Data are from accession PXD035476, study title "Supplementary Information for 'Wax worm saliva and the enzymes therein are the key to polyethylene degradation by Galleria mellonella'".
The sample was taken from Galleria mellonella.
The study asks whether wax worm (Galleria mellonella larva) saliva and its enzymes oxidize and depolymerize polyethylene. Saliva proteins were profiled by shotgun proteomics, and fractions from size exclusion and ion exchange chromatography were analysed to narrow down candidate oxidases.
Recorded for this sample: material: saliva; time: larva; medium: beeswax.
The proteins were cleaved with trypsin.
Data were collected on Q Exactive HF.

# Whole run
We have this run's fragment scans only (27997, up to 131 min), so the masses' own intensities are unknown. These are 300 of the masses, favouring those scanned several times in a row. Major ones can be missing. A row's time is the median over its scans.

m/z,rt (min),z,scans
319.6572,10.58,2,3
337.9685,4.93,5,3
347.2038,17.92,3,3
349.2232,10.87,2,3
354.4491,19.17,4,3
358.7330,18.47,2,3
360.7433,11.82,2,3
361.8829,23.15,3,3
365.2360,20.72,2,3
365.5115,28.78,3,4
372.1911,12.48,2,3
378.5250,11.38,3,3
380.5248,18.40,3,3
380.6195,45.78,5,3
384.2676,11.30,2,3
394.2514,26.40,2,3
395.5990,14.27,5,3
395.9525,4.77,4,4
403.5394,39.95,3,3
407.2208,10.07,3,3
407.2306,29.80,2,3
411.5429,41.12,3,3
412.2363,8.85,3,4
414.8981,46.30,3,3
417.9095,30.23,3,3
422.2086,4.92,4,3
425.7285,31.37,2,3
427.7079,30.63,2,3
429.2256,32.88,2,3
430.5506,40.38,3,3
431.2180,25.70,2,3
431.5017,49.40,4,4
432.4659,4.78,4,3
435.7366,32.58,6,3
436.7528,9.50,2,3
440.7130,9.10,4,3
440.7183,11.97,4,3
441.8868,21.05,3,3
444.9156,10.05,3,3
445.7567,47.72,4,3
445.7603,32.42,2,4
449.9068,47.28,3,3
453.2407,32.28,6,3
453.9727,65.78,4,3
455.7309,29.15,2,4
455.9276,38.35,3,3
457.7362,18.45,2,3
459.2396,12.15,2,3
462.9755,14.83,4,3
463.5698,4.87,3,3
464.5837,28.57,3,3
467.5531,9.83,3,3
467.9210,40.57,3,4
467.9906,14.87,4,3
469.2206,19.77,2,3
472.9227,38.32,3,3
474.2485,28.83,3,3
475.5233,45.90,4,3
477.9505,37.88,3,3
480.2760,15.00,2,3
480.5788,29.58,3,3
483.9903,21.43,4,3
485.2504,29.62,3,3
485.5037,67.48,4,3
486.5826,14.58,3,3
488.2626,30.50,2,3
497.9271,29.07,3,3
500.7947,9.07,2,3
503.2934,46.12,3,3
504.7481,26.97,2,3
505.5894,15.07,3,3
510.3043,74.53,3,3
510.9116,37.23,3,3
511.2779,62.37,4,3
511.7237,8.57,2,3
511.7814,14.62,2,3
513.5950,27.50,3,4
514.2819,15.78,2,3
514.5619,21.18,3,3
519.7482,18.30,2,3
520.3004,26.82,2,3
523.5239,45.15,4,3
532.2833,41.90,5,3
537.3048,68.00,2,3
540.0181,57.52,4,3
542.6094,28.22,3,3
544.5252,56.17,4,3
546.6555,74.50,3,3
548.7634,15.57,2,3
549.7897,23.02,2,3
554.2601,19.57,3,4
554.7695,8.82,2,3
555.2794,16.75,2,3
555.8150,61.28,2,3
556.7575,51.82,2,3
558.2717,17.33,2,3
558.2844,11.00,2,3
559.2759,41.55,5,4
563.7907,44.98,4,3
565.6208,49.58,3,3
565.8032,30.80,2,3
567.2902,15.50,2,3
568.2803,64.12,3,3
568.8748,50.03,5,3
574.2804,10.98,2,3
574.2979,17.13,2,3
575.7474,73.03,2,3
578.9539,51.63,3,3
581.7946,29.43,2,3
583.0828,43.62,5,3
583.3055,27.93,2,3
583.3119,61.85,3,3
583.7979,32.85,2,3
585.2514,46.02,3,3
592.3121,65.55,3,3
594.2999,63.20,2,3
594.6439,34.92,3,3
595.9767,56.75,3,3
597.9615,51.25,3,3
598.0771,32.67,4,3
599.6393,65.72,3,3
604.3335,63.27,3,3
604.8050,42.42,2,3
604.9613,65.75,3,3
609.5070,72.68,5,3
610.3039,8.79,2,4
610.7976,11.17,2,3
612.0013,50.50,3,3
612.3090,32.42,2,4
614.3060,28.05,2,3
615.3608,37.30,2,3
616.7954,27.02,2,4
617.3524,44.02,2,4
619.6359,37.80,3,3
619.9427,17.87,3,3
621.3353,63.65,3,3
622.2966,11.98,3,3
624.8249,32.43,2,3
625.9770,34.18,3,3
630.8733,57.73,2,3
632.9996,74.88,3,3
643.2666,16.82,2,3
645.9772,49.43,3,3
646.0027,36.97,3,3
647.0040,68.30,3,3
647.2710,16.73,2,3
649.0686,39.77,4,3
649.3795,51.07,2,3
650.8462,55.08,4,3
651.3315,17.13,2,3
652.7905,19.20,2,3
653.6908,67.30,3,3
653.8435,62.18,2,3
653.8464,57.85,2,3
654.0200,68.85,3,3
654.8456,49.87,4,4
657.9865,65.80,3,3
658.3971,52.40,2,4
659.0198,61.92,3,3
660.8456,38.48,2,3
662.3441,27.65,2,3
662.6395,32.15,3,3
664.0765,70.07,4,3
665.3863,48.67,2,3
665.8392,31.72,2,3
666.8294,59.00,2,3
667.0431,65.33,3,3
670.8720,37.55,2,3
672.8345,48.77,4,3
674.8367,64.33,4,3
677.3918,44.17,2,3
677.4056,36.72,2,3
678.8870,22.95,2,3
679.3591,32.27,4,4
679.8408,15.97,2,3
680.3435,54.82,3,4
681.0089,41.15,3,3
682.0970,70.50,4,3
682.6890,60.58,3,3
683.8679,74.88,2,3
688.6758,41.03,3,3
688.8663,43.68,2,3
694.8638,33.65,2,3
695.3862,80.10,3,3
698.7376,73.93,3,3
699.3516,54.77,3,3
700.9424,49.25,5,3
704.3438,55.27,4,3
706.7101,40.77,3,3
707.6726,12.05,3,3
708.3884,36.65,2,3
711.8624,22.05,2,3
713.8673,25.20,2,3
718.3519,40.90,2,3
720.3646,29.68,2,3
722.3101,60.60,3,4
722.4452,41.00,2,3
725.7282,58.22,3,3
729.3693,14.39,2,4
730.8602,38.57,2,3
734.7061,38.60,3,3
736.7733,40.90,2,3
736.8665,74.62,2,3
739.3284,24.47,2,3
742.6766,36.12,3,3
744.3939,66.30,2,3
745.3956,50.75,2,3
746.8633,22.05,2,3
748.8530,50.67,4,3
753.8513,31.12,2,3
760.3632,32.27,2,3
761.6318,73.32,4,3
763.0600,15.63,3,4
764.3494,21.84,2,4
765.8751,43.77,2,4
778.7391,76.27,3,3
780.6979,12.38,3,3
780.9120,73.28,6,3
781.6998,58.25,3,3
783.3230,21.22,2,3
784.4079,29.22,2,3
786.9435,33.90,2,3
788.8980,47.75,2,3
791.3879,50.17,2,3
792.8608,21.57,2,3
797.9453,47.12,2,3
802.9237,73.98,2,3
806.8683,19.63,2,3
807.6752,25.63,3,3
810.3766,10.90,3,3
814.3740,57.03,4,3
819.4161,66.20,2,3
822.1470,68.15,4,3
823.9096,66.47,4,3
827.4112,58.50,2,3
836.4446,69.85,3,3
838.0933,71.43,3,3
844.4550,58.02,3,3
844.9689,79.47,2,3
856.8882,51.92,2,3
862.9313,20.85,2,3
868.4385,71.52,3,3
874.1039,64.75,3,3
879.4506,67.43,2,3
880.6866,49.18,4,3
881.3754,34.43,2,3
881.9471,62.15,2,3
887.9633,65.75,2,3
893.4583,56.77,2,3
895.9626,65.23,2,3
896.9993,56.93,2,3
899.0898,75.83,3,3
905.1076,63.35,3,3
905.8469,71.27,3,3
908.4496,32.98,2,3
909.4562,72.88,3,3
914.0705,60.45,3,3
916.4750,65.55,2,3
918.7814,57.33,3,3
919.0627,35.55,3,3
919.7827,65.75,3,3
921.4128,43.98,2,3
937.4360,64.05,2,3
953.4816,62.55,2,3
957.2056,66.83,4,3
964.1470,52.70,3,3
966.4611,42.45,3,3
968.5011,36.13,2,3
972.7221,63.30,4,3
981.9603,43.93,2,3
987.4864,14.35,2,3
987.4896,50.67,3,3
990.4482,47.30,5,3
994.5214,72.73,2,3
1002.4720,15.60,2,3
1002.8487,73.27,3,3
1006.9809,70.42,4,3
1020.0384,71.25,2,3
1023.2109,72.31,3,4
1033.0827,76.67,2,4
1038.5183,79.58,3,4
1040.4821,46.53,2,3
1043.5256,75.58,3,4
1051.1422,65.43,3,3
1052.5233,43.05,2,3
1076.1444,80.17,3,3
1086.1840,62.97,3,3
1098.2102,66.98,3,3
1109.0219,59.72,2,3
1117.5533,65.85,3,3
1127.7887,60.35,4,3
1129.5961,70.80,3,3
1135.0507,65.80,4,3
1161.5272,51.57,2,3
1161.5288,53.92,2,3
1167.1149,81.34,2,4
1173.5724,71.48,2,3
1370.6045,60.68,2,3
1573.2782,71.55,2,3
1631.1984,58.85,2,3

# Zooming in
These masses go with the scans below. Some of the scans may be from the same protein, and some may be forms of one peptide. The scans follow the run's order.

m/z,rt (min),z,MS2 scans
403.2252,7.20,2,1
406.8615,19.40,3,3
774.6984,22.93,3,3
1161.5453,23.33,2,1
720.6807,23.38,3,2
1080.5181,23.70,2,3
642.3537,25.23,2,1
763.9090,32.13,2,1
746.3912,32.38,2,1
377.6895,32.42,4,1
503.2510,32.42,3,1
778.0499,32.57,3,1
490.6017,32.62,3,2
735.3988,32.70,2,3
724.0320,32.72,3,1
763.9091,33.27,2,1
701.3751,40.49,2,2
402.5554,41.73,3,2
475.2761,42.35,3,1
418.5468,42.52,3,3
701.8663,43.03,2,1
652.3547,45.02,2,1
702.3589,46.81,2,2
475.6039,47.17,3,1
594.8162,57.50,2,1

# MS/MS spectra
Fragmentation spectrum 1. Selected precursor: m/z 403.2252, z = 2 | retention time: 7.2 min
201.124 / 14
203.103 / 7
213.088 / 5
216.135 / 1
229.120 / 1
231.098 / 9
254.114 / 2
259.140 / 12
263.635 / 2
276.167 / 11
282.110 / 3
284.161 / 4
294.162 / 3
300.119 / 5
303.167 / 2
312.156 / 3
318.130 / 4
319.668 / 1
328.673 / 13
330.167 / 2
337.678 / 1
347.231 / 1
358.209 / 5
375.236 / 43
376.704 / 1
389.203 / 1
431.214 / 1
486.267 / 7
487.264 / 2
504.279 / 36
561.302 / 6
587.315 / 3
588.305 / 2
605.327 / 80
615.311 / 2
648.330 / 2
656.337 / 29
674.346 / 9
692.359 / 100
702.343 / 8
Fragment assignments:
692.359	y(6)
605.327	y(5)
375.236	y(3)
504.279	y(4)
201.124	b(2)
259.140	y(2)-NH3
276.167	y(2)
231.098	internal TE
674.346	y(6)-H2O
203.103	internal TE-CO
486.267	y(4)-H2O
213.088	internal TE-H2O
358.209	y(3)-NH3
300.119	internal STE-H2O
284.161	b(3)-H2O
318.130	internal STE
294.162	y(5)-H2O++
587.315	y(5)-H2O
312.156	internal TEV-H2O
330.167	internal TEV
588.305	y(5)-NH3
303.167	y(5)++
229.120	internal EV
337.678	y(6)-H2O++
431.214	b(4)
Leading candidate: LSTEVTR, probability 0.99

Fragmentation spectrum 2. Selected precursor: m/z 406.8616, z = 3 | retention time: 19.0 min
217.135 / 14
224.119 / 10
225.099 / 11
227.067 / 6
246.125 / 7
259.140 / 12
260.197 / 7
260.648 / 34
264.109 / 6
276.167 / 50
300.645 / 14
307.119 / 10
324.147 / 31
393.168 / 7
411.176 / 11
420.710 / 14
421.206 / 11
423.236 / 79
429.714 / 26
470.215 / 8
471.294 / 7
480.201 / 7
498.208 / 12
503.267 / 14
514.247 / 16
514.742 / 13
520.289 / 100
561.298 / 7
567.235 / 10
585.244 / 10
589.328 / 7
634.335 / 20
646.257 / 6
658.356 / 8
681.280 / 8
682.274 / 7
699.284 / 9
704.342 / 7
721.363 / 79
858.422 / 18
Fragment assignments:
520.289	y(4)
423.236	y(3)
721.363	y(6)
276.167	y(2)
260.648	y(4)++
324.147	internal WH
429.714	y(7)++
634.335	y(5)
858.422	y(7)
514.247	y(8)-NH3++
420.710	y(7)-H2O++
503.267	y(4)-NH3
259.140	y(2)-NH3
498.208	b(4)
411.176	internal SWH
225.099	internal HS
421.206	y(7)-NH3++
585.244	b(5)
567.235	b(5)-H2O
699.284	b(6)
681.280	b(6)-H2O
470.215	a(4)
393.168	internal SWH-H2O
704.342	y(6)-NH3
480.201	b(4)-H2O
Leading candidate: SSWHSNPFTR, probability 0.99

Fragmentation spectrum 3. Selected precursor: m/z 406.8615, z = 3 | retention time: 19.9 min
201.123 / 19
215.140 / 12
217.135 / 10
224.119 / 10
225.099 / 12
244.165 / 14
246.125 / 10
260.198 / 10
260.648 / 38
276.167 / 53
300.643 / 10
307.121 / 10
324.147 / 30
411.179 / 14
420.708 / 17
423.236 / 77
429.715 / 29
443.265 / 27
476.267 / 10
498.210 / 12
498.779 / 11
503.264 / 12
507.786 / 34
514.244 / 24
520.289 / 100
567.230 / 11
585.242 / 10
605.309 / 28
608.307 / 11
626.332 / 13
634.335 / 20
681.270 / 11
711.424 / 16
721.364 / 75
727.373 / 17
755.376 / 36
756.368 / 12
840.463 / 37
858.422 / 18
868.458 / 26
The same precursor as scan 2. The peaks in common include scan 2's y(2), y(3), y(4), y(4)++, y(5), y(6), y(7) and y(7)++.
Fragment assignments:
520.289	y(4)
423.236	y(3)
721.364	y(6)
276.167	y(2)
260.648	y(4)++
324.147	internal WH
429.715	y(7)++
514.244	y(8)-NH3++
634.335	y(5)
858.422	y(7)
420.708	y(7)-H2O++
411.179	internal SWH
498.210	b(4)
225.099	internal HS
503.264	y(4)-NH3
681.270	b(6)-H2O
567.230	b(5)-H2O
585.242	b(5)
Leading candidate: SSWHSNPFTR, probability 0.99

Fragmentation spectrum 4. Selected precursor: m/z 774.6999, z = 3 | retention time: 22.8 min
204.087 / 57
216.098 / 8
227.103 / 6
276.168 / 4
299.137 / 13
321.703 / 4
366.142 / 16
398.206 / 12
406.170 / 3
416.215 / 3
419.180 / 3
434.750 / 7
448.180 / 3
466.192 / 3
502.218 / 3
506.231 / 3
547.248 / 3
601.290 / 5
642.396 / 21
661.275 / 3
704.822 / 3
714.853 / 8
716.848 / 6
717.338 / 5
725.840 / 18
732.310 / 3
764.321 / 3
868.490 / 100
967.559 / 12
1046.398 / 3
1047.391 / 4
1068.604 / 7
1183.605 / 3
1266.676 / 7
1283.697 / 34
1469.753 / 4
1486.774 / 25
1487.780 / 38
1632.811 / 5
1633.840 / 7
Fragment assignments:
868.490	y(8)
204.087	HexNAc
1487.780	Y1 13C
1283.697	Y0
1486.774	Y1
642.396	y(6)
366.142	HexHexNAc
299.137	b(3)-H2O
398.206	b(4)-H2O
967.559	y(9)
216.098	b(2)
434.750	y(8)++
1068.604	y(10)
227.103	internal PE
321.703	y(6)++
416.215	b(4)
Leading candidate: N[Glycan:HexNAc2Hex3Fuc1]TTVPEPTGIVR, probability 0.90

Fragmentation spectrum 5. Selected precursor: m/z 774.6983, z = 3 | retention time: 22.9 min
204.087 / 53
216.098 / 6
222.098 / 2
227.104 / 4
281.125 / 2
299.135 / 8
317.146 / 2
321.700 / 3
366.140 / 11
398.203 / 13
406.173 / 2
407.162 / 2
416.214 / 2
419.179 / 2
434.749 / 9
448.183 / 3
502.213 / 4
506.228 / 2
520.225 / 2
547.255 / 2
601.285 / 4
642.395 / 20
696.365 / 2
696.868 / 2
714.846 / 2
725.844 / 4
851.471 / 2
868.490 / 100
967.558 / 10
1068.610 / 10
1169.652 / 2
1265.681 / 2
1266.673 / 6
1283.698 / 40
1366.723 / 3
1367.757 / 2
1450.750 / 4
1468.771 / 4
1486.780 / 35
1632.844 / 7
Fragment assignments:
868.490	y(8)
204.087	HexNAc
1283.698	Y0
1486.780	Y1
642.395	y(6)
398.203	b(4)-H2O
366.140	HexHexNAc
967.558	y(9)
1068.610	y(10)
434.749	y(8)++
299.135	b(3)-H2O
1632.844	Y1+Fuc
216.098	b(2)
227.104	internal PE
321.700	y(6)++
1169.652	y(11)
851.471	y(8)-NH3
416.214	b(4)
317.146	b(3)
Leading candidate: N[Glycan:HexNAc2Hex3Fuc1]TTVPEPTGIVR, probability 0.90

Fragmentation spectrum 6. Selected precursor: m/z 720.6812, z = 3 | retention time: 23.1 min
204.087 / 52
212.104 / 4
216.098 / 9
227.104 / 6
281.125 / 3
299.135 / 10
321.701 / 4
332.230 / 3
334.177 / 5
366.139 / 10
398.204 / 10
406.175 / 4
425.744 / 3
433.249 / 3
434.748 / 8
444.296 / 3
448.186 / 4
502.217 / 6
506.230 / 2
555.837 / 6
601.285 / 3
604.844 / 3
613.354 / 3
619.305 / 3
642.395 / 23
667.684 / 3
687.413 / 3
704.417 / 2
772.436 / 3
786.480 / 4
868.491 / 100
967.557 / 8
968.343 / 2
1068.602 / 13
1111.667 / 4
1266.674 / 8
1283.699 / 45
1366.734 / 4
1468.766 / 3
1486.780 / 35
Fragment assignments:
868.491	y(8)
204.087	HexNAc
1283.699	Y0
1486.780	Y1
642.395	y(6)
1068.602	y(10)
366.139	HexHexNAc
299.135	b(3)-H2O
398.204	b(4)-H2O
216.098	b(2)
434.748	y(8)++
967.557	y(9)
227.104	internal PE
321.701	y(6)++
444.296	y(4)
425.744	y(8)-H2O++
Leading candidate: NTTVPEPTGIVR, glycosylated (about 876 Da of glycan, composition uncertain), probability 0.90

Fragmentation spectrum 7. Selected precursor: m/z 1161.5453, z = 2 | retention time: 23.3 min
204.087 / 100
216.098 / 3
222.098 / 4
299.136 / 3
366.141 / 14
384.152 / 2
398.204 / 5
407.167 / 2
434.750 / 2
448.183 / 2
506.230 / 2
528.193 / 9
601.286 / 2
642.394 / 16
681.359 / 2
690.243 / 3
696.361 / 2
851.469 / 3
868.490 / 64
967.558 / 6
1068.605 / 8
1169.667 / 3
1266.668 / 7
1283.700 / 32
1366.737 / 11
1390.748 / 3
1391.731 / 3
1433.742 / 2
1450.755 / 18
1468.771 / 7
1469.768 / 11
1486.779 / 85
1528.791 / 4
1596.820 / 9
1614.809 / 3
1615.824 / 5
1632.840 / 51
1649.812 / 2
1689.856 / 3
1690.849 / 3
Fragment assignments:
204.087	HexNAc
1486.779	Y1
868.490	y(8)
1632.840	Y1+Fuc
1283.700	Y0
642.394	y(6)
366.141	HexHexNAc
528.193	Hex2HexNAc
1068.605	y(10)
967.558	y(9)
398.204	b(4)-H2O
299.136	b(3)-H2O
1690.849	Y2 13C
851.469	y(8)-NH3
1689.856	Y2
216.098	b(2)
434.750	y(8)++
Leading candidate: N[Glycan:HexNAc2Hex3Fuc1]TTVPEPTGIVR, probability 0.90

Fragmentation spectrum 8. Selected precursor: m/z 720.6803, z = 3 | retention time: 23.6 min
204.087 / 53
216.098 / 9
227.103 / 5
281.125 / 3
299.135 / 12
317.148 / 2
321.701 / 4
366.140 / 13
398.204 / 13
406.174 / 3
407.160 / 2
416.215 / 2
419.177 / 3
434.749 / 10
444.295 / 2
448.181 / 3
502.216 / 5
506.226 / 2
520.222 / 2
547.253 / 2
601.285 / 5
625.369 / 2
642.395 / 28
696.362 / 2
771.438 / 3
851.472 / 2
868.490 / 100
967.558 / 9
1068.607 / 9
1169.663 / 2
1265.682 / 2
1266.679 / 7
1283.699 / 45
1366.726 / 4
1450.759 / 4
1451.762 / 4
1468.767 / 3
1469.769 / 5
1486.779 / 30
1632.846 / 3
Fragment assignments:
868.490	y(8)
204.087	HexNAc
1283.699	Y0
1486.779	Y1
642.395	y(6)
366.140	HexHexNAc
398.204	b(4)-H2O
299.135	b(3)-H2O
434.749	y(8)++
1068.607	y(10)
967.558	y(9)
216.098	b(2)
227.103	internal PE
321.701	y(6)++
771.438	y(7)
1632.846	Y1+Fuc
851.472	y(8)-NH3
416.215	b(4)
1169.663	y(11)
317.148	b(3)
444.295	y(4)
625.369	y(6)-NH3
Leading candidate: N[Glycan:HexNAc2Hex2Fuc1]TTVPEPTGIVR, probability 0.90

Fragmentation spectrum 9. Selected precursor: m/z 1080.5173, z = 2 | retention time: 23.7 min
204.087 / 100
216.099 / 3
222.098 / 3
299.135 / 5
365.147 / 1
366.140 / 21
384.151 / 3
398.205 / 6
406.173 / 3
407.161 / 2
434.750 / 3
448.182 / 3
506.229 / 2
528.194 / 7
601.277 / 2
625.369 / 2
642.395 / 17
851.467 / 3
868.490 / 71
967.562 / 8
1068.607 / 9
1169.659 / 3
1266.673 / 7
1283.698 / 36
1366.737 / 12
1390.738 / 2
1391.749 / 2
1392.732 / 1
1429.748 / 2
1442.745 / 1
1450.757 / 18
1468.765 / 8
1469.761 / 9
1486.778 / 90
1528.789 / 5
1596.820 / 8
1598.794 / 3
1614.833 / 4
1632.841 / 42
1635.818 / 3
Fragment assignments:
204.087	HexNAc
1486.778	Y1
868.490	y(8)
1632.841	Y1+Fuc
1283.698	Y0
366.140	HexHexNAc
642.395	y(6)
1068.607	y(10)
967.562	y(9)
528.194	Hex2HexNAc
398.205	b(4)-H2O
299.135	b(3)-H2O
216.099	b(2)
434.750	y(8)++
1169.659	y(11)
851.467	y(8)-NH3
625.369	y(6)-NH3
Leading candidate: N[Glycan:HexNAc2Hex2Fuc1]TTVPEPTGIVR, probability 0.90

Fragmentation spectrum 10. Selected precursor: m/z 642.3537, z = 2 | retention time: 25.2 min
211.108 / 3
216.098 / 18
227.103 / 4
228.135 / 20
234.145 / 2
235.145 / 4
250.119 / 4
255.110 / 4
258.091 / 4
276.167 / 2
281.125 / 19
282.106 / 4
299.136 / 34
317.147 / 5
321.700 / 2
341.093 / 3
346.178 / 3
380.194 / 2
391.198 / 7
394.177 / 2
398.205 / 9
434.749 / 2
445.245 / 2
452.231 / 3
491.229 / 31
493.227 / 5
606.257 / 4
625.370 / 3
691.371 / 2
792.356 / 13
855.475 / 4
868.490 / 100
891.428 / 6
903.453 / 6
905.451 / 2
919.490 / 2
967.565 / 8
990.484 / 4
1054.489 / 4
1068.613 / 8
Fragment assignments:
868.490	y(8)
299.136	b(3)-H2O
216.098	b(2)
398.205	b(4)-H2O
1068.613	y(10)
967.565	y(9)
317.147	b(3)
227.103	internal PE
625.370	y(6)-NH3
434.749	y(8)++
321.700	y(6)++
Leading candidate: NTTVPEPTGIVR, probability 0.90
Likely interfering peptide: INYVSVDPC[Carbamidomethyl]SK [z=2] - b(2) 228.135, y(2) 234.145, b(3) 391.198, y(3) 394.177, y(4) 491.229, y(5) 606.257, y(7) 792.356, y(8) 891.428, y(9) 1054.489

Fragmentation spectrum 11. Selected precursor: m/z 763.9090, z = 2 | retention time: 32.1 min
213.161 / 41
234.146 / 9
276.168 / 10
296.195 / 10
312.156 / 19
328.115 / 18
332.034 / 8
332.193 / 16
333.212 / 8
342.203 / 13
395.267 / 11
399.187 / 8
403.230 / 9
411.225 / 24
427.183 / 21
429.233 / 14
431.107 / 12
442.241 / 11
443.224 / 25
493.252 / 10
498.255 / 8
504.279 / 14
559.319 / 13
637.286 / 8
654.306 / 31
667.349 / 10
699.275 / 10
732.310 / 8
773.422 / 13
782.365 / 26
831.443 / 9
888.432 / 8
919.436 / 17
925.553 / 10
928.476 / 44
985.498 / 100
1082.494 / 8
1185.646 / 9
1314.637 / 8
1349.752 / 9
Fragment assignments:
985.498	y(8)
213.161	b(2)
654.306	internal PDDVVQ
443.224	y(3)-NH3
411.225	b(4)-H2O
427.183	internal PDDV
328.115	internal PDD
332.193	y(2)
429.233	b(4)
773.422	y(6)
559.319	y(4)
342.203	b(3)
442.241	y(3)-H2O
493.252	y(8)++
1314.637	y(11)
888.432	y(7)
Leading candidate: LVESLPDDVVQQK[Carbamidomethyl], probability 0.65; else other, probability 0.35

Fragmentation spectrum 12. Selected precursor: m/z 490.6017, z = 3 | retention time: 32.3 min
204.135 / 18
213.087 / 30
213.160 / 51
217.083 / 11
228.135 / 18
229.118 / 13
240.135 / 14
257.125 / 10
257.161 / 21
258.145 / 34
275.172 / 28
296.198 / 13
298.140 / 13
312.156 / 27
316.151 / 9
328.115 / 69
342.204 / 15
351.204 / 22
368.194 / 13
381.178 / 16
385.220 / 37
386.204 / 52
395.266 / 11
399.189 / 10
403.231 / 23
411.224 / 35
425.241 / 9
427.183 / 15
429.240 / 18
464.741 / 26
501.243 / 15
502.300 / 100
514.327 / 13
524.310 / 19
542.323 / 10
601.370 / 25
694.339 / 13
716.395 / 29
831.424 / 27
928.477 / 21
Fragment assignments:
502.300	y(4)
328.115	internal PDD
386.204	y(3)-NH3
213.160	b(2)
385.220	y(3)-H2O
411.224	b(4)-H2O
258.145	y(2)-NH3
213.087	internal PD
716.395	y(6)
275.172	y(2)
831.424	y(7)
464.741	y(8)++
601.370	y(5)
403.231	y(3)
928.477	y(8)
257.161	y(2)-H2O
524.310	b(5)-H2O
228.135	internal VQ
429.240	b(4)
427.183	internal PDDV
342.204	b(3)
514.327	a(5)
229.118	internal VE
298.140	internal VES-H2O
217.083	internal ES
257.125	internal QQ
542.323	b(5)
316.151	internal VES
Leading candidate: LVESLPDDVVQQK, probability 0.99

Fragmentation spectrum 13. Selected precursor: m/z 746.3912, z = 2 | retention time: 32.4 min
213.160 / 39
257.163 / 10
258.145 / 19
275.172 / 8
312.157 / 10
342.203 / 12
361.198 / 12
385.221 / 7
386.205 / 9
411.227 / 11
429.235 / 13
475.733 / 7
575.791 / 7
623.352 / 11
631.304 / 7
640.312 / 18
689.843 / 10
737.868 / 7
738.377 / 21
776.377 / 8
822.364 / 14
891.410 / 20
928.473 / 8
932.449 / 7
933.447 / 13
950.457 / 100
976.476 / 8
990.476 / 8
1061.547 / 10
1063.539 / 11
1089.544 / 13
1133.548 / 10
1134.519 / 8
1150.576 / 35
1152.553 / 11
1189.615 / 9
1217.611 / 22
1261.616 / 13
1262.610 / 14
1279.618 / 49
Compared with scan 12, the neutral mass is about 21.98 Da heavier. The peaks in common include scan 12's b(2), b(3), b(4) and y(2). Shifted by that mass, divided by the ion's charge: that scan's y(8) to 950.457, y(8)++ to 475.733.
Fragment assignments:
950.457	y(8)
1279.618	y(11)
213.160	b(2)
1150.576	y(10)
1217.611	b(11)
891.410	b(8)
258.145	y(2)-NH3
640.312	y(11)++
1262.610	y(11)-H2O 13C
1261.616	y(11)-H2O
1089.544	b(10)
429.235	b(4)
342.203	b(3)
1063.539	y(9)
411.227	b(4)-H2O
689.843	y(12)++
1133.548	y(10)-NH3
1061.547	a(10)
257.163	y(2)-H2O
1189.615	a(11)
386.205	y(3)-NH3
776.377	b(7)
275.172	y(2)
990.476	b(9)
385.221	y(3)-H2O
475.733	y(8)++
932.449	y(8)-H2O
575.791	y(10)++
631.304	y(11)-H2O++
737.868	prec-NH3++
Leading candidate: LVESLPDDVVQQK with a sodium ion in place of a proton (+21.982 Da); the site is not settled, probability 0.90

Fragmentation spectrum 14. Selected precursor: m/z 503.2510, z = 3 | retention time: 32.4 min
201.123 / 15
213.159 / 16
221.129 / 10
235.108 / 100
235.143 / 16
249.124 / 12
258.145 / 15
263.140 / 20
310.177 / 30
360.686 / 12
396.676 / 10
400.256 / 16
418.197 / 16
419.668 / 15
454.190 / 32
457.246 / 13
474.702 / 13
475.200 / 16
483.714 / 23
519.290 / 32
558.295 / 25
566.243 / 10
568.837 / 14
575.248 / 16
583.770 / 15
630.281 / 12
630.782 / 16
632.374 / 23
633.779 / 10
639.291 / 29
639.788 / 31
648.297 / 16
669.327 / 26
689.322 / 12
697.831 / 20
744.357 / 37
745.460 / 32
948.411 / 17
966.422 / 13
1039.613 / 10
Fragment assignments:
639.788	y(11)-NH3++
639.291	y(11)-H2O++
483.714	y(8)++
697.831	y(12)++
948.411	y(8)-H2O
575.248	y(10)-NH3++
213.159	b(2)
475.200	y(8)-NH3++
648.297	y(11)++
583.770	y(10)++
258.145	y(2)-NH3
474.702	y(8)-H2O++
966.422	y(8)
689.322	y(12)-NH3++
Leading candidate: LVESLPDDVVQQK with a calcium ion in place of two protons (+37.947 Da) (unlocalised), probability 0.40; else other, probability 0.60

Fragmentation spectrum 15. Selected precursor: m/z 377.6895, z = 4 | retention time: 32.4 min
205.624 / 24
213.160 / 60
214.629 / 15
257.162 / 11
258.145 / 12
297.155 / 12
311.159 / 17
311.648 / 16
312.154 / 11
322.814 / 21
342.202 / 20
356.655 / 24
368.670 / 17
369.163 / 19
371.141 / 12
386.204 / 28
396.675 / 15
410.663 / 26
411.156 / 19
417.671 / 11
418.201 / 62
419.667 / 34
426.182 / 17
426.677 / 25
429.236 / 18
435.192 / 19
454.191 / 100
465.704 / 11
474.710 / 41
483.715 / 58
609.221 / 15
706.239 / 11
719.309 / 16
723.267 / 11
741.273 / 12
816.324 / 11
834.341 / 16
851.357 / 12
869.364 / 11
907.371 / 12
Compared with scan 12, this peptide measures about 37.95 Da heavier. Recurring here: that scan's b(2), b(3) and b(4). Moved by the same mass, divided by the ion's charge: that scan's y(7) to 869.364, y(8)++ to 483.715.
Fragment assignments:
213.160	b(2)
483.715	y(8)++
474.710	y(8)-H2O++
386.204	y(3)-NH3
426.677	y(7)-NH3++
342.202	b(3)
435.192	y(7)++
429.236	b(4)
426.182	y(7)-H2O++
907.371	b(8)
851.357	y(7)-H2O
258.145	y(2)-NH3
869.364	y(7)
257.162	y(2)-H2O
Leading candidate: LVESLPDDVVQQK and a calcium ion in place of two protons (+37.947 Da), position not fixed by the fragments, probability 0.90

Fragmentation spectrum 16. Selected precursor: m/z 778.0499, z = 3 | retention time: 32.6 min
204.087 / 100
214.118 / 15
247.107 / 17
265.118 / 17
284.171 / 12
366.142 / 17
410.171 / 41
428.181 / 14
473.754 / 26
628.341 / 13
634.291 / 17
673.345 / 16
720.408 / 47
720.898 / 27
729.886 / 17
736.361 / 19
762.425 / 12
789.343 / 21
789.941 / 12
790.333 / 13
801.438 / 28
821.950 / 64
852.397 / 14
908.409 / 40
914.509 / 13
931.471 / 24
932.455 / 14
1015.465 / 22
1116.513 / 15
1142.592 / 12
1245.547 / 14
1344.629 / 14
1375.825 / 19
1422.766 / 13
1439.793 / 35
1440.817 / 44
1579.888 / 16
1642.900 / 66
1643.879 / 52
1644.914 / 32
Fragment assignments:
204.087	HexNAc
821.950	Y1++
720.408	Y0++
1439.793	Y0
366.142	HexHexNAc
914.509	y(8)
628.341	y(11)++
1142.592	y(10)
284.171	y(2)
Leading candidate: AIINN[Glycan:HexNAc2Hex3]ISM[Oxidation]GLLHK, probability 0.90

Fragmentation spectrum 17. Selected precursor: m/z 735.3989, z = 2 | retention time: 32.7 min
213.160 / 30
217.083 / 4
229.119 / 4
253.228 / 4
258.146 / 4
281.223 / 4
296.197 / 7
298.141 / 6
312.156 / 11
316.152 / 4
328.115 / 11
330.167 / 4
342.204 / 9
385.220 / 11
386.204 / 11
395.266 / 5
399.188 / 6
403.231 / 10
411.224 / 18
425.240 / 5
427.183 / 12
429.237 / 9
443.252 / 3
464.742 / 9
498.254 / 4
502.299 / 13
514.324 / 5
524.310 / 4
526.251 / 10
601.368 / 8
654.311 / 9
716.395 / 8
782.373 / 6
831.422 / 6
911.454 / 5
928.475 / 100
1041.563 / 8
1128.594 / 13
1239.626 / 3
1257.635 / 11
The same neutral mass as scan 12, at another charge and at about the same time. Shared peaks include scan 12's b(4), y(3), y(4), y(5), y(6), y(7), y(8) and y(8)++.
Fragment assignments:
928.475	y(8)
213.160	b(2)
411.224	b(4)-H2O
502.299	y(4)
1128.594	y(10)
427.183	internal PDDV
328.115	internal PDD
312.156	internal ESL-H2O
386.204	y(3)-NH3
385.220	y(3)-H2O
1257.635	y(11)
403.231	y(3)
526.251	internal PDDVV
464.742	y(8)++
429.237	b(4)
654.311	internal PDDVVQ
342.204	b(3)
1041.563	y(9)
716.395	y(6)
601.368	y(5)
298.141	internal VES-H2O
831.422	y(7)
911.454	y(8)-NH3
330.167	internal ESL
316.152	internal VES
229.119	internal VE
217.083	internal ES
258.146	y(2)-NH3
524.310	b(5)-H2O
1239.626	y(11)-H2O
Leading candidate: LVESLPDDVVQQK, probability 0.99

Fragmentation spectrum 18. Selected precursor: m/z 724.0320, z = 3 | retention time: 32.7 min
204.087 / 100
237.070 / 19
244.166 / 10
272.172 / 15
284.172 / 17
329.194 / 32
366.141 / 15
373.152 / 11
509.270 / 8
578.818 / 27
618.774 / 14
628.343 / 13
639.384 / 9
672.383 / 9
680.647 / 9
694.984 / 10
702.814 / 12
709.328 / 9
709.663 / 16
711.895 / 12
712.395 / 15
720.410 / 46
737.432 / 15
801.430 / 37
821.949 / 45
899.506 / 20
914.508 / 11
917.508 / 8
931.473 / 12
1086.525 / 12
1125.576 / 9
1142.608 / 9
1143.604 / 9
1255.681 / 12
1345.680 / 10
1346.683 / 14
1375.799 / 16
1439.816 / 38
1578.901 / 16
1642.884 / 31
Fragment assignments:
204.087	HexNAc
720.410	Y0++
821.949	Y1++
1439.816	Y0
801.430	y(7)
1642.884	Y1
284.172	y(2)
737.432	y(7)-CH4SO
366.141	HexHexNAc
628.343	y(11)++
1255.681	y(11)
914.508	y(8)
1143.604	y(10) 13C
1142.608	y(10)
1125.576	y(10)-NH3
639.384	b(6)
509.270	b(5)-NH3
Leading candidate: AIINN[Glycan:HexNAc2Hex2]ISM[Oxidation]GLLHK, probability 0.90

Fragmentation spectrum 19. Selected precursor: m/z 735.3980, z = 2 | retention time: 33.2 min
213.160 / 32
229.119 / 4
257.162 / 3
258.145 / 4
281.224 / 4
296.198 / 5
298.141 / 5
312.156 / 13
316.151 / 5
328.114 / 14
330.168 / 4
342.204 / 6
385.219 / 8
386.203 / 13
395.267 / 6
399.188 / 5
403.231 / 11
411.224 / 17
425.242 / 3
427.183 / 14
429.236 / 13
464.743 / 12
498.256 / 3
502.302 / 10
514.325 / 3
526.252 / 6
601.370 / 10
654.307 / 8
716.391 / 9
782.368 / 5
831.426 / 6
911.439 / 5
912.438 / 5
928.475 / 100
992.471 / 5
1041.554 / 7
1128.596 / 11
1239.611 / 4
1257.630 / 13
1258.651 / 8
Same precursor as scan 17. The peaks in common include scan 17's y(5), y(6), y(7), y(8), y(8)++, y(9), y(10) and y(11).
Fragment assignments:
928.475	y(8)
213.160	b(2)
411.224	b(4)-H2O
328.114	internal PDD
427.183	internal PDDV
1257.630	y(11)
386.203	y(3)-NH3
429.236	b(4)
312.156	internal ESL-H2O
464.743	y(8)++
1128.596	y(10)
403.231	y(3)
502.302	y(4)
601.370	y(5)
716.391	y(6)
385.219	y(3)-H2O
1041.554	y(9)
831.426	y(7)
342.204	b(3)
526.252	internal PDDVV
298.141	internal VES-H2O
316.151	internal VES
229.119	internal VE
330.168	internal ESL
258.145	y(2)-NH3
257.162	y(2)-H2O
Leading candidate: LVESLPDDVVQQK, probability 0.99

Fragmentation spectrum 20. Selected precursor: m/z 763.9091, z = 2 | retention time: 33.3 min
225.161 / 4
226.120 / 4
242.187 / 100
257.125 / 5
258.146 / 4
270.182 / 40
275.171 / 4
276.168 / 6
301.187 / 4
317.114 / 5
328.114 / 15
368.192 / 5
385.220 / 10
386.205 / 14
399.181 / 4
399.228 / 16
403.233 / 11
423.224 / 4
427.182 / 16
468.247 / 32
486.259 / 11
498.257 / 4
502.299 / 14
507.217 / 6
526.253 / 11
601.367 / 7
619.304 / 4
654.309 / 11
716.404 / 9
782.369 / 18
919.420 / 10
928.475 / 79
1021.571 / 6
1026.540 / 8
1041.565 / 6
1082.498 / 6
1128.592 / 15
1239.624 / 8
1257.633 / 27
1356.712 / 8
Compared with scan 12, this peptide measures about 57.02 Da heavier. Shared peaks include scan 12's y(2), y(3), y(4), y(5), y(6) and y(8). Shifted by that mass: that scan's b(2) to 270.182, b(3) to 399.228, b(4) to 486.259.
Fragment assignments:
242.187	a(2)
928.475	y(8)
270.182	b(2)
468.247	b(4)-H2O
1257.633	y(11)
399.228	b(3)
427.182	internal PDDV
328.114	internal PDD
1128.592	y(10)
502.299	y(4)
386.205	y(3)-NH3
654.309	internal PDDVVQ
526.253	internal PDDVV
486.259	b(4)
403.233	y(3)
385.220	y(3)-H2O
716.404	y(6)
1356.712	y(12)
1239.624	y(11)-H2O
601.367	y(5)
1041.565	y(9)
257.125	internal QQ
258.146	y(2)-NH3
275.171	y(2)
Leading candidate: [Carbamidomethyl]-LVESLPDDVVQQK, probability 0.85; else other, probability 0.15

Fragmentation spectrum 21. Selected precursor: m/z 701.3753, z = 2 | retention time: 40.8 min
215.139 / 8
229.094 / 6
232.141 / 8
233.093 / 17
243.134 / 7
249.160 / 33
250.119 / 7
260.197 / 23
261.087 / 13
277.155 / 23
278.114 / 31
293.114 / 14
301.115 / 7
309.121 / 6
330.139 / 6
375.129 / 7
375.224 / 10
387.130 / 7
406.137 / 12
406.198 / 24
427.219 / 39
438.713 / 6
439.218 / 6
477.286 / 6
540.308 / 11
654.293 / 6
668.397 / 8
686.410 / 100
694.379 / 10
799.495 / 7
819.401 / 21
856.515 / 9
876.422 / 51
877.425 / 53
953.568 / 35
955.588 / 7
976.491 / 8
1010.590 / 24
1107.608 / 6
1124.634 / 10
Fragment assignments:
686.410	y(6)
427.219	internal PTLD
953.568	y(9)
278.114	b(2)
1010.590	y(10)
260.197	y(2)
261.087	b(2)-NH3
1124.634	y(11)
375.224	y(3)
856.515	y(8)
215.139	internal TL
668.397	y(6)-H2O
375.129	b(3)-NH3
799.495	y(7)
250.119	a(2)
477.286	y(9)++
1107.608	y(11)-NH3
229.094	internal NN
Leading candidate: YNNGPGLPTLDIK, probability 0.99

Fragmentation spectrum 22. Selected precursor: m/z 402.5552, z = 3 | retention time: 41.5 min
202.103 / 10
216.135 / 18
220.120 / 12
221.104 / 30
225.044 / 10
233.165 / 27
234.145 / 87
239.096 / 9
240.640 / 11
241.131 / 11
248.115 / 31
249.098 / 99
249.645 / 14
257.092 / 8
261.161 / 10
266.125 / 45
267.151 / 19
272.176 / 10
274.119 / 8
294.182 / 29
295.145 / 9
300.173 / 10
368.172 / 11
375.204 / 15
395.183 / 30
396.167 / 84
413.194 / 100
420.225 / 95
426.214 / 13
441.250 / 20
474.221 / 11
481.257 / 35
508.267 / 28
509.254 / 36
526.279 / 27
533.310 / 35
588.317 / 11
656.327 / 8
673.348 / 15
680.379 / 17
Fragment assignments:
413.194	b(3)
249.098	b(2)-NH3
420.225	y(3)
234.145	y(2)
396.167	b(3)-NH3
266.125	b(2)
509.254	b(4)-NH3
533.310	y(4)
248.115	b(2)-H2O
395.183	b(3)-H2O
508.267	b(4)-H2O
233.165	internal FI-CO
526.279	b(4)
216.135	y(2)-H2O
680.379	y(5)
673.348	b(5)
300.173	internal IW
202.103	y(3)-NH3++
261.161	internal FI
272.176	internal IW-CO
656.327	b(5)-NH3
274.119	internal WS
Leading candidate: QHFIFIWSK, probability 0.99

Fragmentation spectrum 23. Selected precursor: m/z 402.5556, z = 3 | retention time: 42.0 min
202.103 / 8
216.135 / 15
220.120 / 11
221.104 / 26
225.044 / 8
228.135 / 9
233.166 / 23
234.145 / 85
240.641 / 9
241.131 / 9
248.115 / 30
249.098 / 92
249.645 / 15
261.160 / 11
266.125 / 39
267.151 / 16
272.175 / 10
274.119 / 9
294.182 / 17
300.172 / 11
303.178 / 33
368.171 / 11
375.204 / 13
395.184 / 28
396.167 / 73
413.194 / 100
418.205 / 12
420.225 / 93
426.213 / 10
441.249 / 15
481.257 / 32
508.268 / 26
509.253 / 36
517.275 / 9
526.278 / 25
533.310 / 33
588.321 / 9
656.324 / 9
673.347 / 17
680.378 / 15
Same precursor as scan 22. Recurring here: scan 22's b(2), b(3), b(4), b(5), y(2), y(3), y(4) and y(5).
Fragment assignments:
413.194	b(3)
420.225	y(3)
249.098	b(2)-NH3
234.145	y(2)
396.167	b(3)-NH3
266.125	b(2)
509.253	b(4)-NH3
533.310	y(4)
248.115	b(2)-H2O
395.184	b(3)-H2O
508.268	b(4)-H2O
526.278	b(4)
233.166	internal FI-CO
673.347	b(5)
680.378	y(5)
216.135	y(2)-H2O
261.160	internal FI
300.172	internal IW
272.175	internal IW-CO
274.119	internal WS
656.324	b(5)-NH3
202.103	y(3)-NH3++
Leading candidate: QHFIFIWSK, probability 0.99

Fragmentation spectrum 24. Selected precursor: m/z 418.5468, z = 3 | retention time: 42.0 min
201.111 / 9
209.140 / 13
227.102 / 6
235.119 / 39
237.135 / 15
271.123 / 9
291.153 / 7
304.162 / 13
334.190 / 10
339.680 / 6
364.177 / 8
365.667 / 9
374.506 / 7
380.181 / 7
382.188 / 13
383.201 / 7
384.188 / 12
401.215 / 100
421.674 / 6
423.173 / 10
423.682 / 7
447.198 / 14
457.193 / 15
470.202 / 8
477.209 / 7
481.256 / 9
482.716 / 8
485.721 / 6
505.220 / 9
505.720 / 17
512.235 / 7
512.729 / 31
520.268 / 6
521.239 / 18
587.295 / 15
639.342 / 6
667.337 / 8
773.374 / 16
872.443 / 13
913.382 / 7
Fragment assignments:
401.215	y(3)
235.119	internal PH
773.374	y(5)
237.135	internal HV
587.295	y(4)
209.140	internal HV-CO
304.162	y(2)
872.443	y(6)
382.188	b(3)
384.188	y(3)-NH3
334.190	internal PHV
481.256	b(4)
201.111	y(3)++
364.177	b(3)-H2O
667.337	b(5)
383.201	y(3)-H2O
227.102	internal PE
520.268	internal PHVW
639.342	a(5)
Leading candidate: FPHVWWPER, probability 0.99

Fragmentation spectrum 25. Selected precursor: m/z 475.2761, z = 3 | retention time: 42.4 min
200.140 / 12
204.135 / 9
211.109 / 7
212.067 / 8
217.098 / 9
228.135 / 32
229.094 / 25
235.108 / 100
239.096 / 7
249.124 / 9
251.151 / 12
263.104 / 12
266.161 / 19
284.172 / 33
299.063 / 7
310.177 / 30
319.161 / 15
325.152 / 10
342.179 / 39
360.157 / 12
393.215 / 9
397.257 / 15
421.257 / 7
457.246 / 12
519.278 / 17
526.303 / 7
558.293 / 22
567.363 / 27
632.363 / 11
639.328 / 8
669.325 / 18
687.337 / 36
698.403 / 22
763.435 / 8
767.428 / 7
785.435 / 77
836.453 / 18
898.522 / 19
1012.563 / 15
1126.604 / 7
Fragment assignments:
785.435	y(7)
342.179	internal INN
284.172	y(2)
567.363	y(5)
698.403	y(6)
266.161	y(2)-H2O
898.522	y(8)
397.257	y(3)
1012.563	y(9)
1126.604	y(10)
421.257	internal GLLH
526.303	b(5)
767.428	y(7)-H2O
Leading candidate: AIINNISMGLLHK, probability 0.99

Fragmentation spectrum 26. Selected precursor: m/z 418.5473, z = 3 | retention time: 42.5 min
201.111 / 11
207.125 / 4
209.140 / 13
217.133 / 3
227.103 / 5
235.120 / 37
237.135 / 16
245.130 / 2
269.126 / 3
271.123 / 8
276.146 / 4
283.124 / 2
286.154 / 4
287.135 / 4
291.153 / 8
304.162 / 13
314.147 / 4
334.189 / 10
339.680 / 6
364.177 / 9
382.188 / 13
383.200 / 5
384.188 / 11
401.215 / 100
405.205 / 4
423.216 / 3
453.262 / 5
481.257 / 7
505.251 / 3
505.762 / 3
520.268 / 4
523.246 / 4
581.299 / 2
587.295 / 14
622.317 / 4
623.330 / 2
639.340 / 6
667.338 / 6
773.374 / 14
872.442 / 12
The same precursor as scan 24. Shared peaks include that scan's b(4), b(5), y(2), y(3), y(3)++, y(4), y(5) and y(6).
Fragment assignments:
401.215	y(3)
235.120	internal PH
237.135	internal HV
587.295	y(4)
773.374	y(5)
209.140	internal HV-CO
382.188	b(3)
304.162	y(2)
872.442	y(6)
384.188	y(3)-NH3
201.111	y(3)++
334.189	internal PHV
364.177	b(3)-H2O
481.257	b(4)
667.338	b(5)
639.340	a(5)
453.262	a(4)
227.103	internal PE
520.268	internal PHVW
286.154	y(2)-H2O
207.125	internal PH-CO
287.135	y(2)-NH3
423.216	internal HVW
217.133	a(2)
505.251	y(7)++
245.130	b(2)
Leading candidate: FPHVWWPER, probability 0.99

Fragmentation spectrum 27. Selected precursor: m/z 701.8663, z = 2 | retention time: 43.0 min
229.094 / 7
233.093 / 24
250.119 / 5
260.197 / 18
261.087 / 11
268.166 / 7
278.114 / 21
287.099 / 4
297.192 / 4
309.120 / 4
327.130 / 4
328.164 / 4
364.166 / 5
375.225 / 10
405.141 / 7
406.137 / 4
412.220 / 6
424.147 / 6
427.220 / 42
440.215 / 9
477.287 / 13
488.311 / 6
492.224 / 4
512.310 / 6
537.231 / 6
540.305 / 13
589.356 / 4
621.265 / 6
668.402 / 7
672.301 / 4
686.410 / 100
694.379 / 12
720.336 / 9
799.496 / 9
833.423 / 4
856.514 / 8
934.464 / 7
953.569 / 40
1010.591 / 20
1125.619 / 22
Compared with scan 21, this peptide measures about 0.98 Da heavier. The peaks in common include scan 21's y(2), y(3), y(6), y(7), y(8), y(9), y(9)++ and y(10). Shifted by that mass: scan 21's y(11) to 1125.619.
Fragment assignments:
686.410	y(6)
427.220	internal PTLD
953.569	y(9)
1125.619	y(11)
278.114	b(2)
1010.591	y(10)
260.197	y(2)
477.287	y(9)++
540.305	internal PTLDI
261.087	b(2)-NH3
375.225	y(3)
799.496	y(7)
856.514	y(8)
668.402	y(6)-H2O
268.166	internal PGL
488.311	y(4)
250.119	a(2)
287.099	internal NN[Deamidated]G
327.130	internal N[Deamidated]GPG
589.356	y(5)
Leading candidate: YNN[Deamidated]GPGLPTLDIK, probability 0.99

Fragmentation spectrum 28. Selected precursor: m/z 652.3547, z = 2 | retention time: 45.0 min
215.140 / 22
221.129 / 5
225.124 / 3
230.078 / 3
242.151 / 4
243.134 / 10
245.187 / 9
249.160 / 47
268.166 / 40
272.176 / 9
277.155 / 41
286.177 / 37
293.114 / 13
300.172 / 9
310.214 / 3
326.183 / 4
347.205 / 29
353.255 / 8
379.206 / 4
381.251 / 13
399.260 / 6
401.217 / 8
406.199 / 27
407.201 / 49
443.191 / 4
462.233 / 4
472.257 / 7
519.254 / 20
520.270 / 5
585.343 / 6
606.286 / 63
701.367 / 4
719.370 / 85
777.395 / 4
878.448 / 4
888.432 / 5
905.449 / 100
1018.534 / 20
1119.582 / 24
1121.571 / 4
Fragment assignments:
905.449	y(8)
719.370	y(7)
606.286	y(6)
268.166	b(3)-H2O
286.177	b(3)
347.205	y(3)
1119.582	y(10)
215.140	internal IT
519.254	y(5)
1018.534	y(9)
381.251	b(4)-H2O
272.176	internal LW-CO
300.172	internal LW
401.217	internal TLW
399.260	b(4)
585.343	b(5)
888.432	y(8)-NH3
462.233	y(4)
Leading candidate: AITLWLSGDTAR, probability 0.99

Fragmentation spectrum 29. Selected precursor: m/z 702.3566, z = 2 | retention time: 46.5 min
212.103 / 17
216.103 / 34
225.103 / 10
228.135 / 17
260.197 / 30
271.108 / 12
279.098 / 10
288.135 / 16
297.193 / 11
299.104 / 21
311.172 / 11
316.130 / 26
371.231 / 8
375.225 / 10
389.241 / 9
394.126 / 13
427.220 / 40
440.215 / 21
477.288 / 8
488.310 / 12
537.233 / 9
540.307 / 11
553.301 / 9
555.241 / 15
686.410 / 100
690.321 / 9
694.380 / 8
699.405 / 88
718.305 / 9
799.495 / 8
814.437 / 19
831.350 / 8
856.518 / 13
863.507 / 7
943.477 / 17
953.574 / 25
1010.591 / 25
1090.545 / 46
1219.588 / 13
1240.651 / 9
Against scan 27, the neutral mass is about 0.98 Da heavier. The peaks in common include that scan's y(3), y(4), y(6), y(7), y(8), y(9), y(9)++ and y(10). Shifted by that mass: that scan's b(2) to 279.098.
Fragment assignments:
686.410	y(6)
427.220	internal PTLD
260.197	y(2)
1010.591	y(10)
953.574	y(9)
212.103	internal GPG
394.126	b(3)
856.518	y(8)
488.310	y(4)
540.307	internal PTLDI
375.225	y(3)
279.098	b(2)
1240.651	y(12)
718.305	b(7)
799.495	y(7)
477.288	y(9)++
Leading candidate: YN[Deamidated]N[Deamidated]GPGLPTLDIK, probability 0.99

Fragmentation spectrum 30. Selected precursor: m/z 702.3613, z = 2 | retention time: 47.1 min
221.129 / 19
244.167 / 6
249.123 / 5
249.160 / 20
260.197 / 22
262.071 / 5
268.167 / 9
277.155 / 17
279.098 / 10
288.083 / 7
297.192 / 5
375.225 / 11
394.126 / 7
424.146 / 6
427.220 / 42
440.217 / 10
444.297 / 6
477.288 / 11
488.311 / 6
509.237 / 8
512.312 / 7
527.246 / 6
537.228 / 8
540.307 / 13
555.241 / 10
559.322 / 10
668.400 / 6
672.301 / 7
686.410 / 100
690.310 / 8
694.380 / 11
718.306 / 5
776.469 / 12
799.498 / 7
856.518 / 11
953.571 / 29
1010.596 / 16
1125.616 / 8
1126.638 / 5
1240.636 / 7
The same precursor as scan 29. Shared peaks include scan 29's y(4), y(6), y(7), y(8), y(9), y(9)++, y(10) and y(12).
Fragment assignments:
686.410	y(6)
427.220	internal PTLD
953.571	y(9)
260.197	y(2)
1010.596	y(10)
540.307	internal PTLDI
856.518	y(8)
477.288	y(9)++
375.225	y(3)
279.098	b(2)
268.167	internal PGL
1125.616	y(11)
690.310	a(7)
288.083	internal N[Deamidated]N[Deamidated]G
394.126	b(3)
1240.636	y(12)
799.498	y(7)
488.311	y(4)
668.400	y(6)-H2O
718.306	b(7)
262.071	b(2)-NH3
Leading candidate: YN[Deamidated]N[Deamidated]GPGLPTLDIK, probability 0.95

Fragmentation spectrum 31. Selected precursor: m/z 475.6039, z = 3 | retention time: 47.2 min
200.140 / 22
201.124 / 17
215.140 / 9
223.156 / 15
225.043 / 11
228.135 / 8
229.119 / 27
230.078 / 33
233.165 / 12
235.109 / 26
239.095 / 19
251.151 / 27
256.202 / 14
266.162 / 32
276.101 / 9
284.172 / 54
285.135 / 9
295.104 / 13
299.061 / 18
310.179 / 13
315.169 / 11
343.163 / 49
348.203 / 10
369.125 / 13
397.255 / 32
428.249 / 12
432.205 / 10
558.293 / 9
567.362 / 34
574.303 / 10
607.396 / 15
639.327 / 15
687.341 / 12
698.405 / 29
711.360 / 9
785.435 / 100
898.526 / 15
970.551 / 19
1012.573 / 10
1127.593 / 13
Compared with scan 25, this peptide measures about 0.98 Da heavier. Recurring here: scan 25's y(2), y(3), y(5), y(6), y(7), y(8) and y(9). Moved by the same mass: that scan's y(10) to 1127.593.
Fragment assignments:
785.435	y(7)
284.172	y(2)
343.163	internal IN[Deamidated]N
567.362	y(5)
266.162	y(2)-H2O
397.255	y(3)
698.405	y(6)
898.526	y(8)
1127.593	y(10)
315.169	internal NIS
1012.573	y(9)
276.101	internal SMG
Leading candidate: AIIN[Deamidated]NISMGLLHK, probability 0.80; else AIINN[Deamidated]ISMGLLHK, probability 0.20
The peaks do not settle the modification site.

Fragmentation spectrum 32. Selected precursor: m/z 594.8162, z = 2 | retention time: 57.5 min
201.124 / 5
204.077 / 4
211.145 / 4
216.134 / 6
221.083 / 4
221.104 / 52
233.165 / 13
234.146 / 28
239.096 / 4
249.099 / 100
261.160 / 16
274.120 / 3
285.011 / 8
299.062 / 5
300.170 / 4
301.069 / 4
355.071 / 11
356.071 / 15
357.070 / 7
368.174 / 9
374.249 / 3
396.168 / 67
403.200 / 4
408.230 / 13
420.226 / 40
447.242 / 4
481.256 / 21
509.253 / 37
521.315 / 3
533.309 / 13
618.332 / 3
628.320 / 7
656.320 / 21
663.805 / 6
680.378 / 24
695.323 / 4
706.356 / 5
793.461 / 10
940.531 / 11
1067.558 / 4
Against scan 22, this peptide measures about 17.03 Da lighter. Recurring here: scan 22's y(2), y(3), y(4) and y(5). Shifted by that mass: scan 22's b(2) to 249.099, b(3) to 396.168, b(4) to 509.253, b(5) to 656.320.
Fragment assignments:
249.099	b(2)
396.168	b(3)
221.104	a(2)
420.226	y(3)
509.253	b(4)
234.146	y(2)
680.378	y(5)
481.256	a(4)
656.320	b(5)
261.160	internal FI
233.165	internal FI-CO
533.309	y(4)
408.230	internal FIF
940.531	y(7)
793.461	y(6)
368.174	a(3)
216.134	y(2)-H2O
300.170	internal IW
447.242	internal FIW
403.200	y(3)-NH3
274.120	internal WS
521.315	internal FIFI
Leading candidate: [Gln->pyro-Glu]-QHFIFIWSK, probability 0.99

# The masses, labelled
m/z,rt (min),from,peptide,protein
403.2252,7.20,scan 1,LSTEVTR,Possible lysine-specific histone demethylase 1-like (A0ABM3MBA7)
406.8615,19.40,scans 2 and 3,SSWHSNPFTR,Possible lysine-specific histone demethylase 1-like (A0ABM3MBA7)
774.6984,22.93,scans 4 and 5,N[Glycan:HexNAc2Hex3Fuc1]TTVPEPTGIVR,Possible lysine-specific histone demethylase 1-like (A0ABM3MBA7)
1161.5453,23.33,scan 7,N[Glycan:HexNAc2Hex3Fuc1]TTVPEPTGIVR,Possible lysine-specific histone demethylase 1-like (A0ABM3MBA7)
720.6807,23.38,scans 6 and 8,NTTVPEPTGIVR plus an N-glycan near 876 Da; its composition is open,Possible lysine-specific histone demethylase 1-like (A0ABM3MBA7)
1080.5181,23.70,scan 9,N[Glycan:HexNAc2Hex2Fuc1]TTVPEPTGIVR,Possible lysine-specific histone demethylase 1-like (A0ABM3MBA7)
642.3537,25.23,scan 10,NTTVPEPTGIVR,Possible lysine-specific histone demethylase 1-like (A0ABM3MBA7)
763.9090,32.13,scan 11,LVESLPDDVVQQK[Carbamidomethyl] (uncertain),"Possible lysine-specific histone demethylase 1-like (A0ABM3MBA7), if the peptide is right"
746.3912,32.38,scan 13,"LVESLPDDVVQQK, carrying a sodium ion in place of a proton (+21.982 Da) at an undetermined site",Possible lysine-specific histone demethylase 1-like (A0ABM3MBA7)
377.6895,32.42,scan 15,LVESLPDDVVQQK with a calcium ion in place of two protons (+37.947 Da) (unlocalised),Possible lysine-specific histone demethylase 1-like (A0ABM3MBA7)
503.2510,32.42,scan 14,"LVESLPDDVVQQK plus a calcium ion in place of two protons (+37.947 Da), site not determined (only a guess)","Possible lysine-specific histone demethylase 1-like (A0ABM3MBA7), if the peptide is right"
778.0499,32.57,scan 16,AIINN[Glycan:HexNAc2Hex3]ISM[Oxidation]GLLHK,Possible lysine-specific histone demethylase 1-like (A0ABM3MBA7)
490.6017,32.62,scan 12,LVESLPDDVVQQK,Possible lysine-specific histone demethylase 1-like (A0ABM3MBA7)
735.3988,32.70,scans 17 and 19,LVESLPDDVVQQK,Possible lysine-specific histone demethylase 1-like (A0ABM3MBA7)
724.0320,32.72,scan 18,AIINN[Glycan:HexNAc2Hex2]ISM[Oxidation]GLLHK,Possible lysine-specific histone demethylase 1-like (A0ABM3MBA7)
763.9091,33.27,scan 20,[Carbamidomethyl]-LVESLPDDVVQQK,Possible lysine-specific histone demethylase 1-like (A0ABM3MBA7)
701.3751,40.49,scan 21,YNNGPGLPTLDIK,Possible lysine-specific histone demethylase 1-like (A0ABM3MBA7)
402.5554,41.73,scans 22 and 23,QHFIFIWSK,Possible lysine-specific histone demethylase 1-like (A0ABM3MBA7)
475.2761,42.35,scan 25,AIINNISMGLLHK,Possible lysine-specific histone demethylase 1-like (A0ABM3MBA7)
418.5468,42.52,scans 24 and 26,FPHVWWPER,Possible lysine-specific histone demethylase 1-like (A0ABM3MBA7)
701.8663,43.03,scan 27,YNN[Deamidated]GPGLPTLDIK,Possible lysine-specific histone demethylase 1-like (A0ABM3MBA7)
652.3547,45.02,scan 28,AITLWLSGDTAR,Possible lysine-specific histone demethylase 1-like (A0ABM3MBA7)
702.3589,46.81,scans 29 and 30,YN[Deamidated]N[Deamidated]GPGLPTLDIK,Possible lysine-specific histone demethylase 1-like (A0ABM3MBA7)
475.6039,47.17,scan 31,AIIN[Deamidated]NISMGLLHK (site uncertain),Possible lysine-specific histone demethylase 1-like (A0ABM3MBA7)
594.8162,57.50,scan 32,[Gln->pyro-Glu]-QHFIFIWSK,Possible lysine-specific histone demethylase 1-like (A0ABM3MBA7)

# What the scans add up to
- Scans 1, 2, 3, 4, 5, 6, 7, 8, 9, 10, 12, 13, 15, 16, 17, 18, 19, 20, 21, 22, 23, 24, 25, 26, 27, 28, 29, 30, 31 and 32: 9 peptides of Possible lysine-specific histone demethylase 1-like (LOC113514762, A0ABM3MBA7). These scans cover residues 236-255, 308-320, 325-342, 370-394 and 406-427 of its 493 residues. Scans 11 and 14 may belong here too.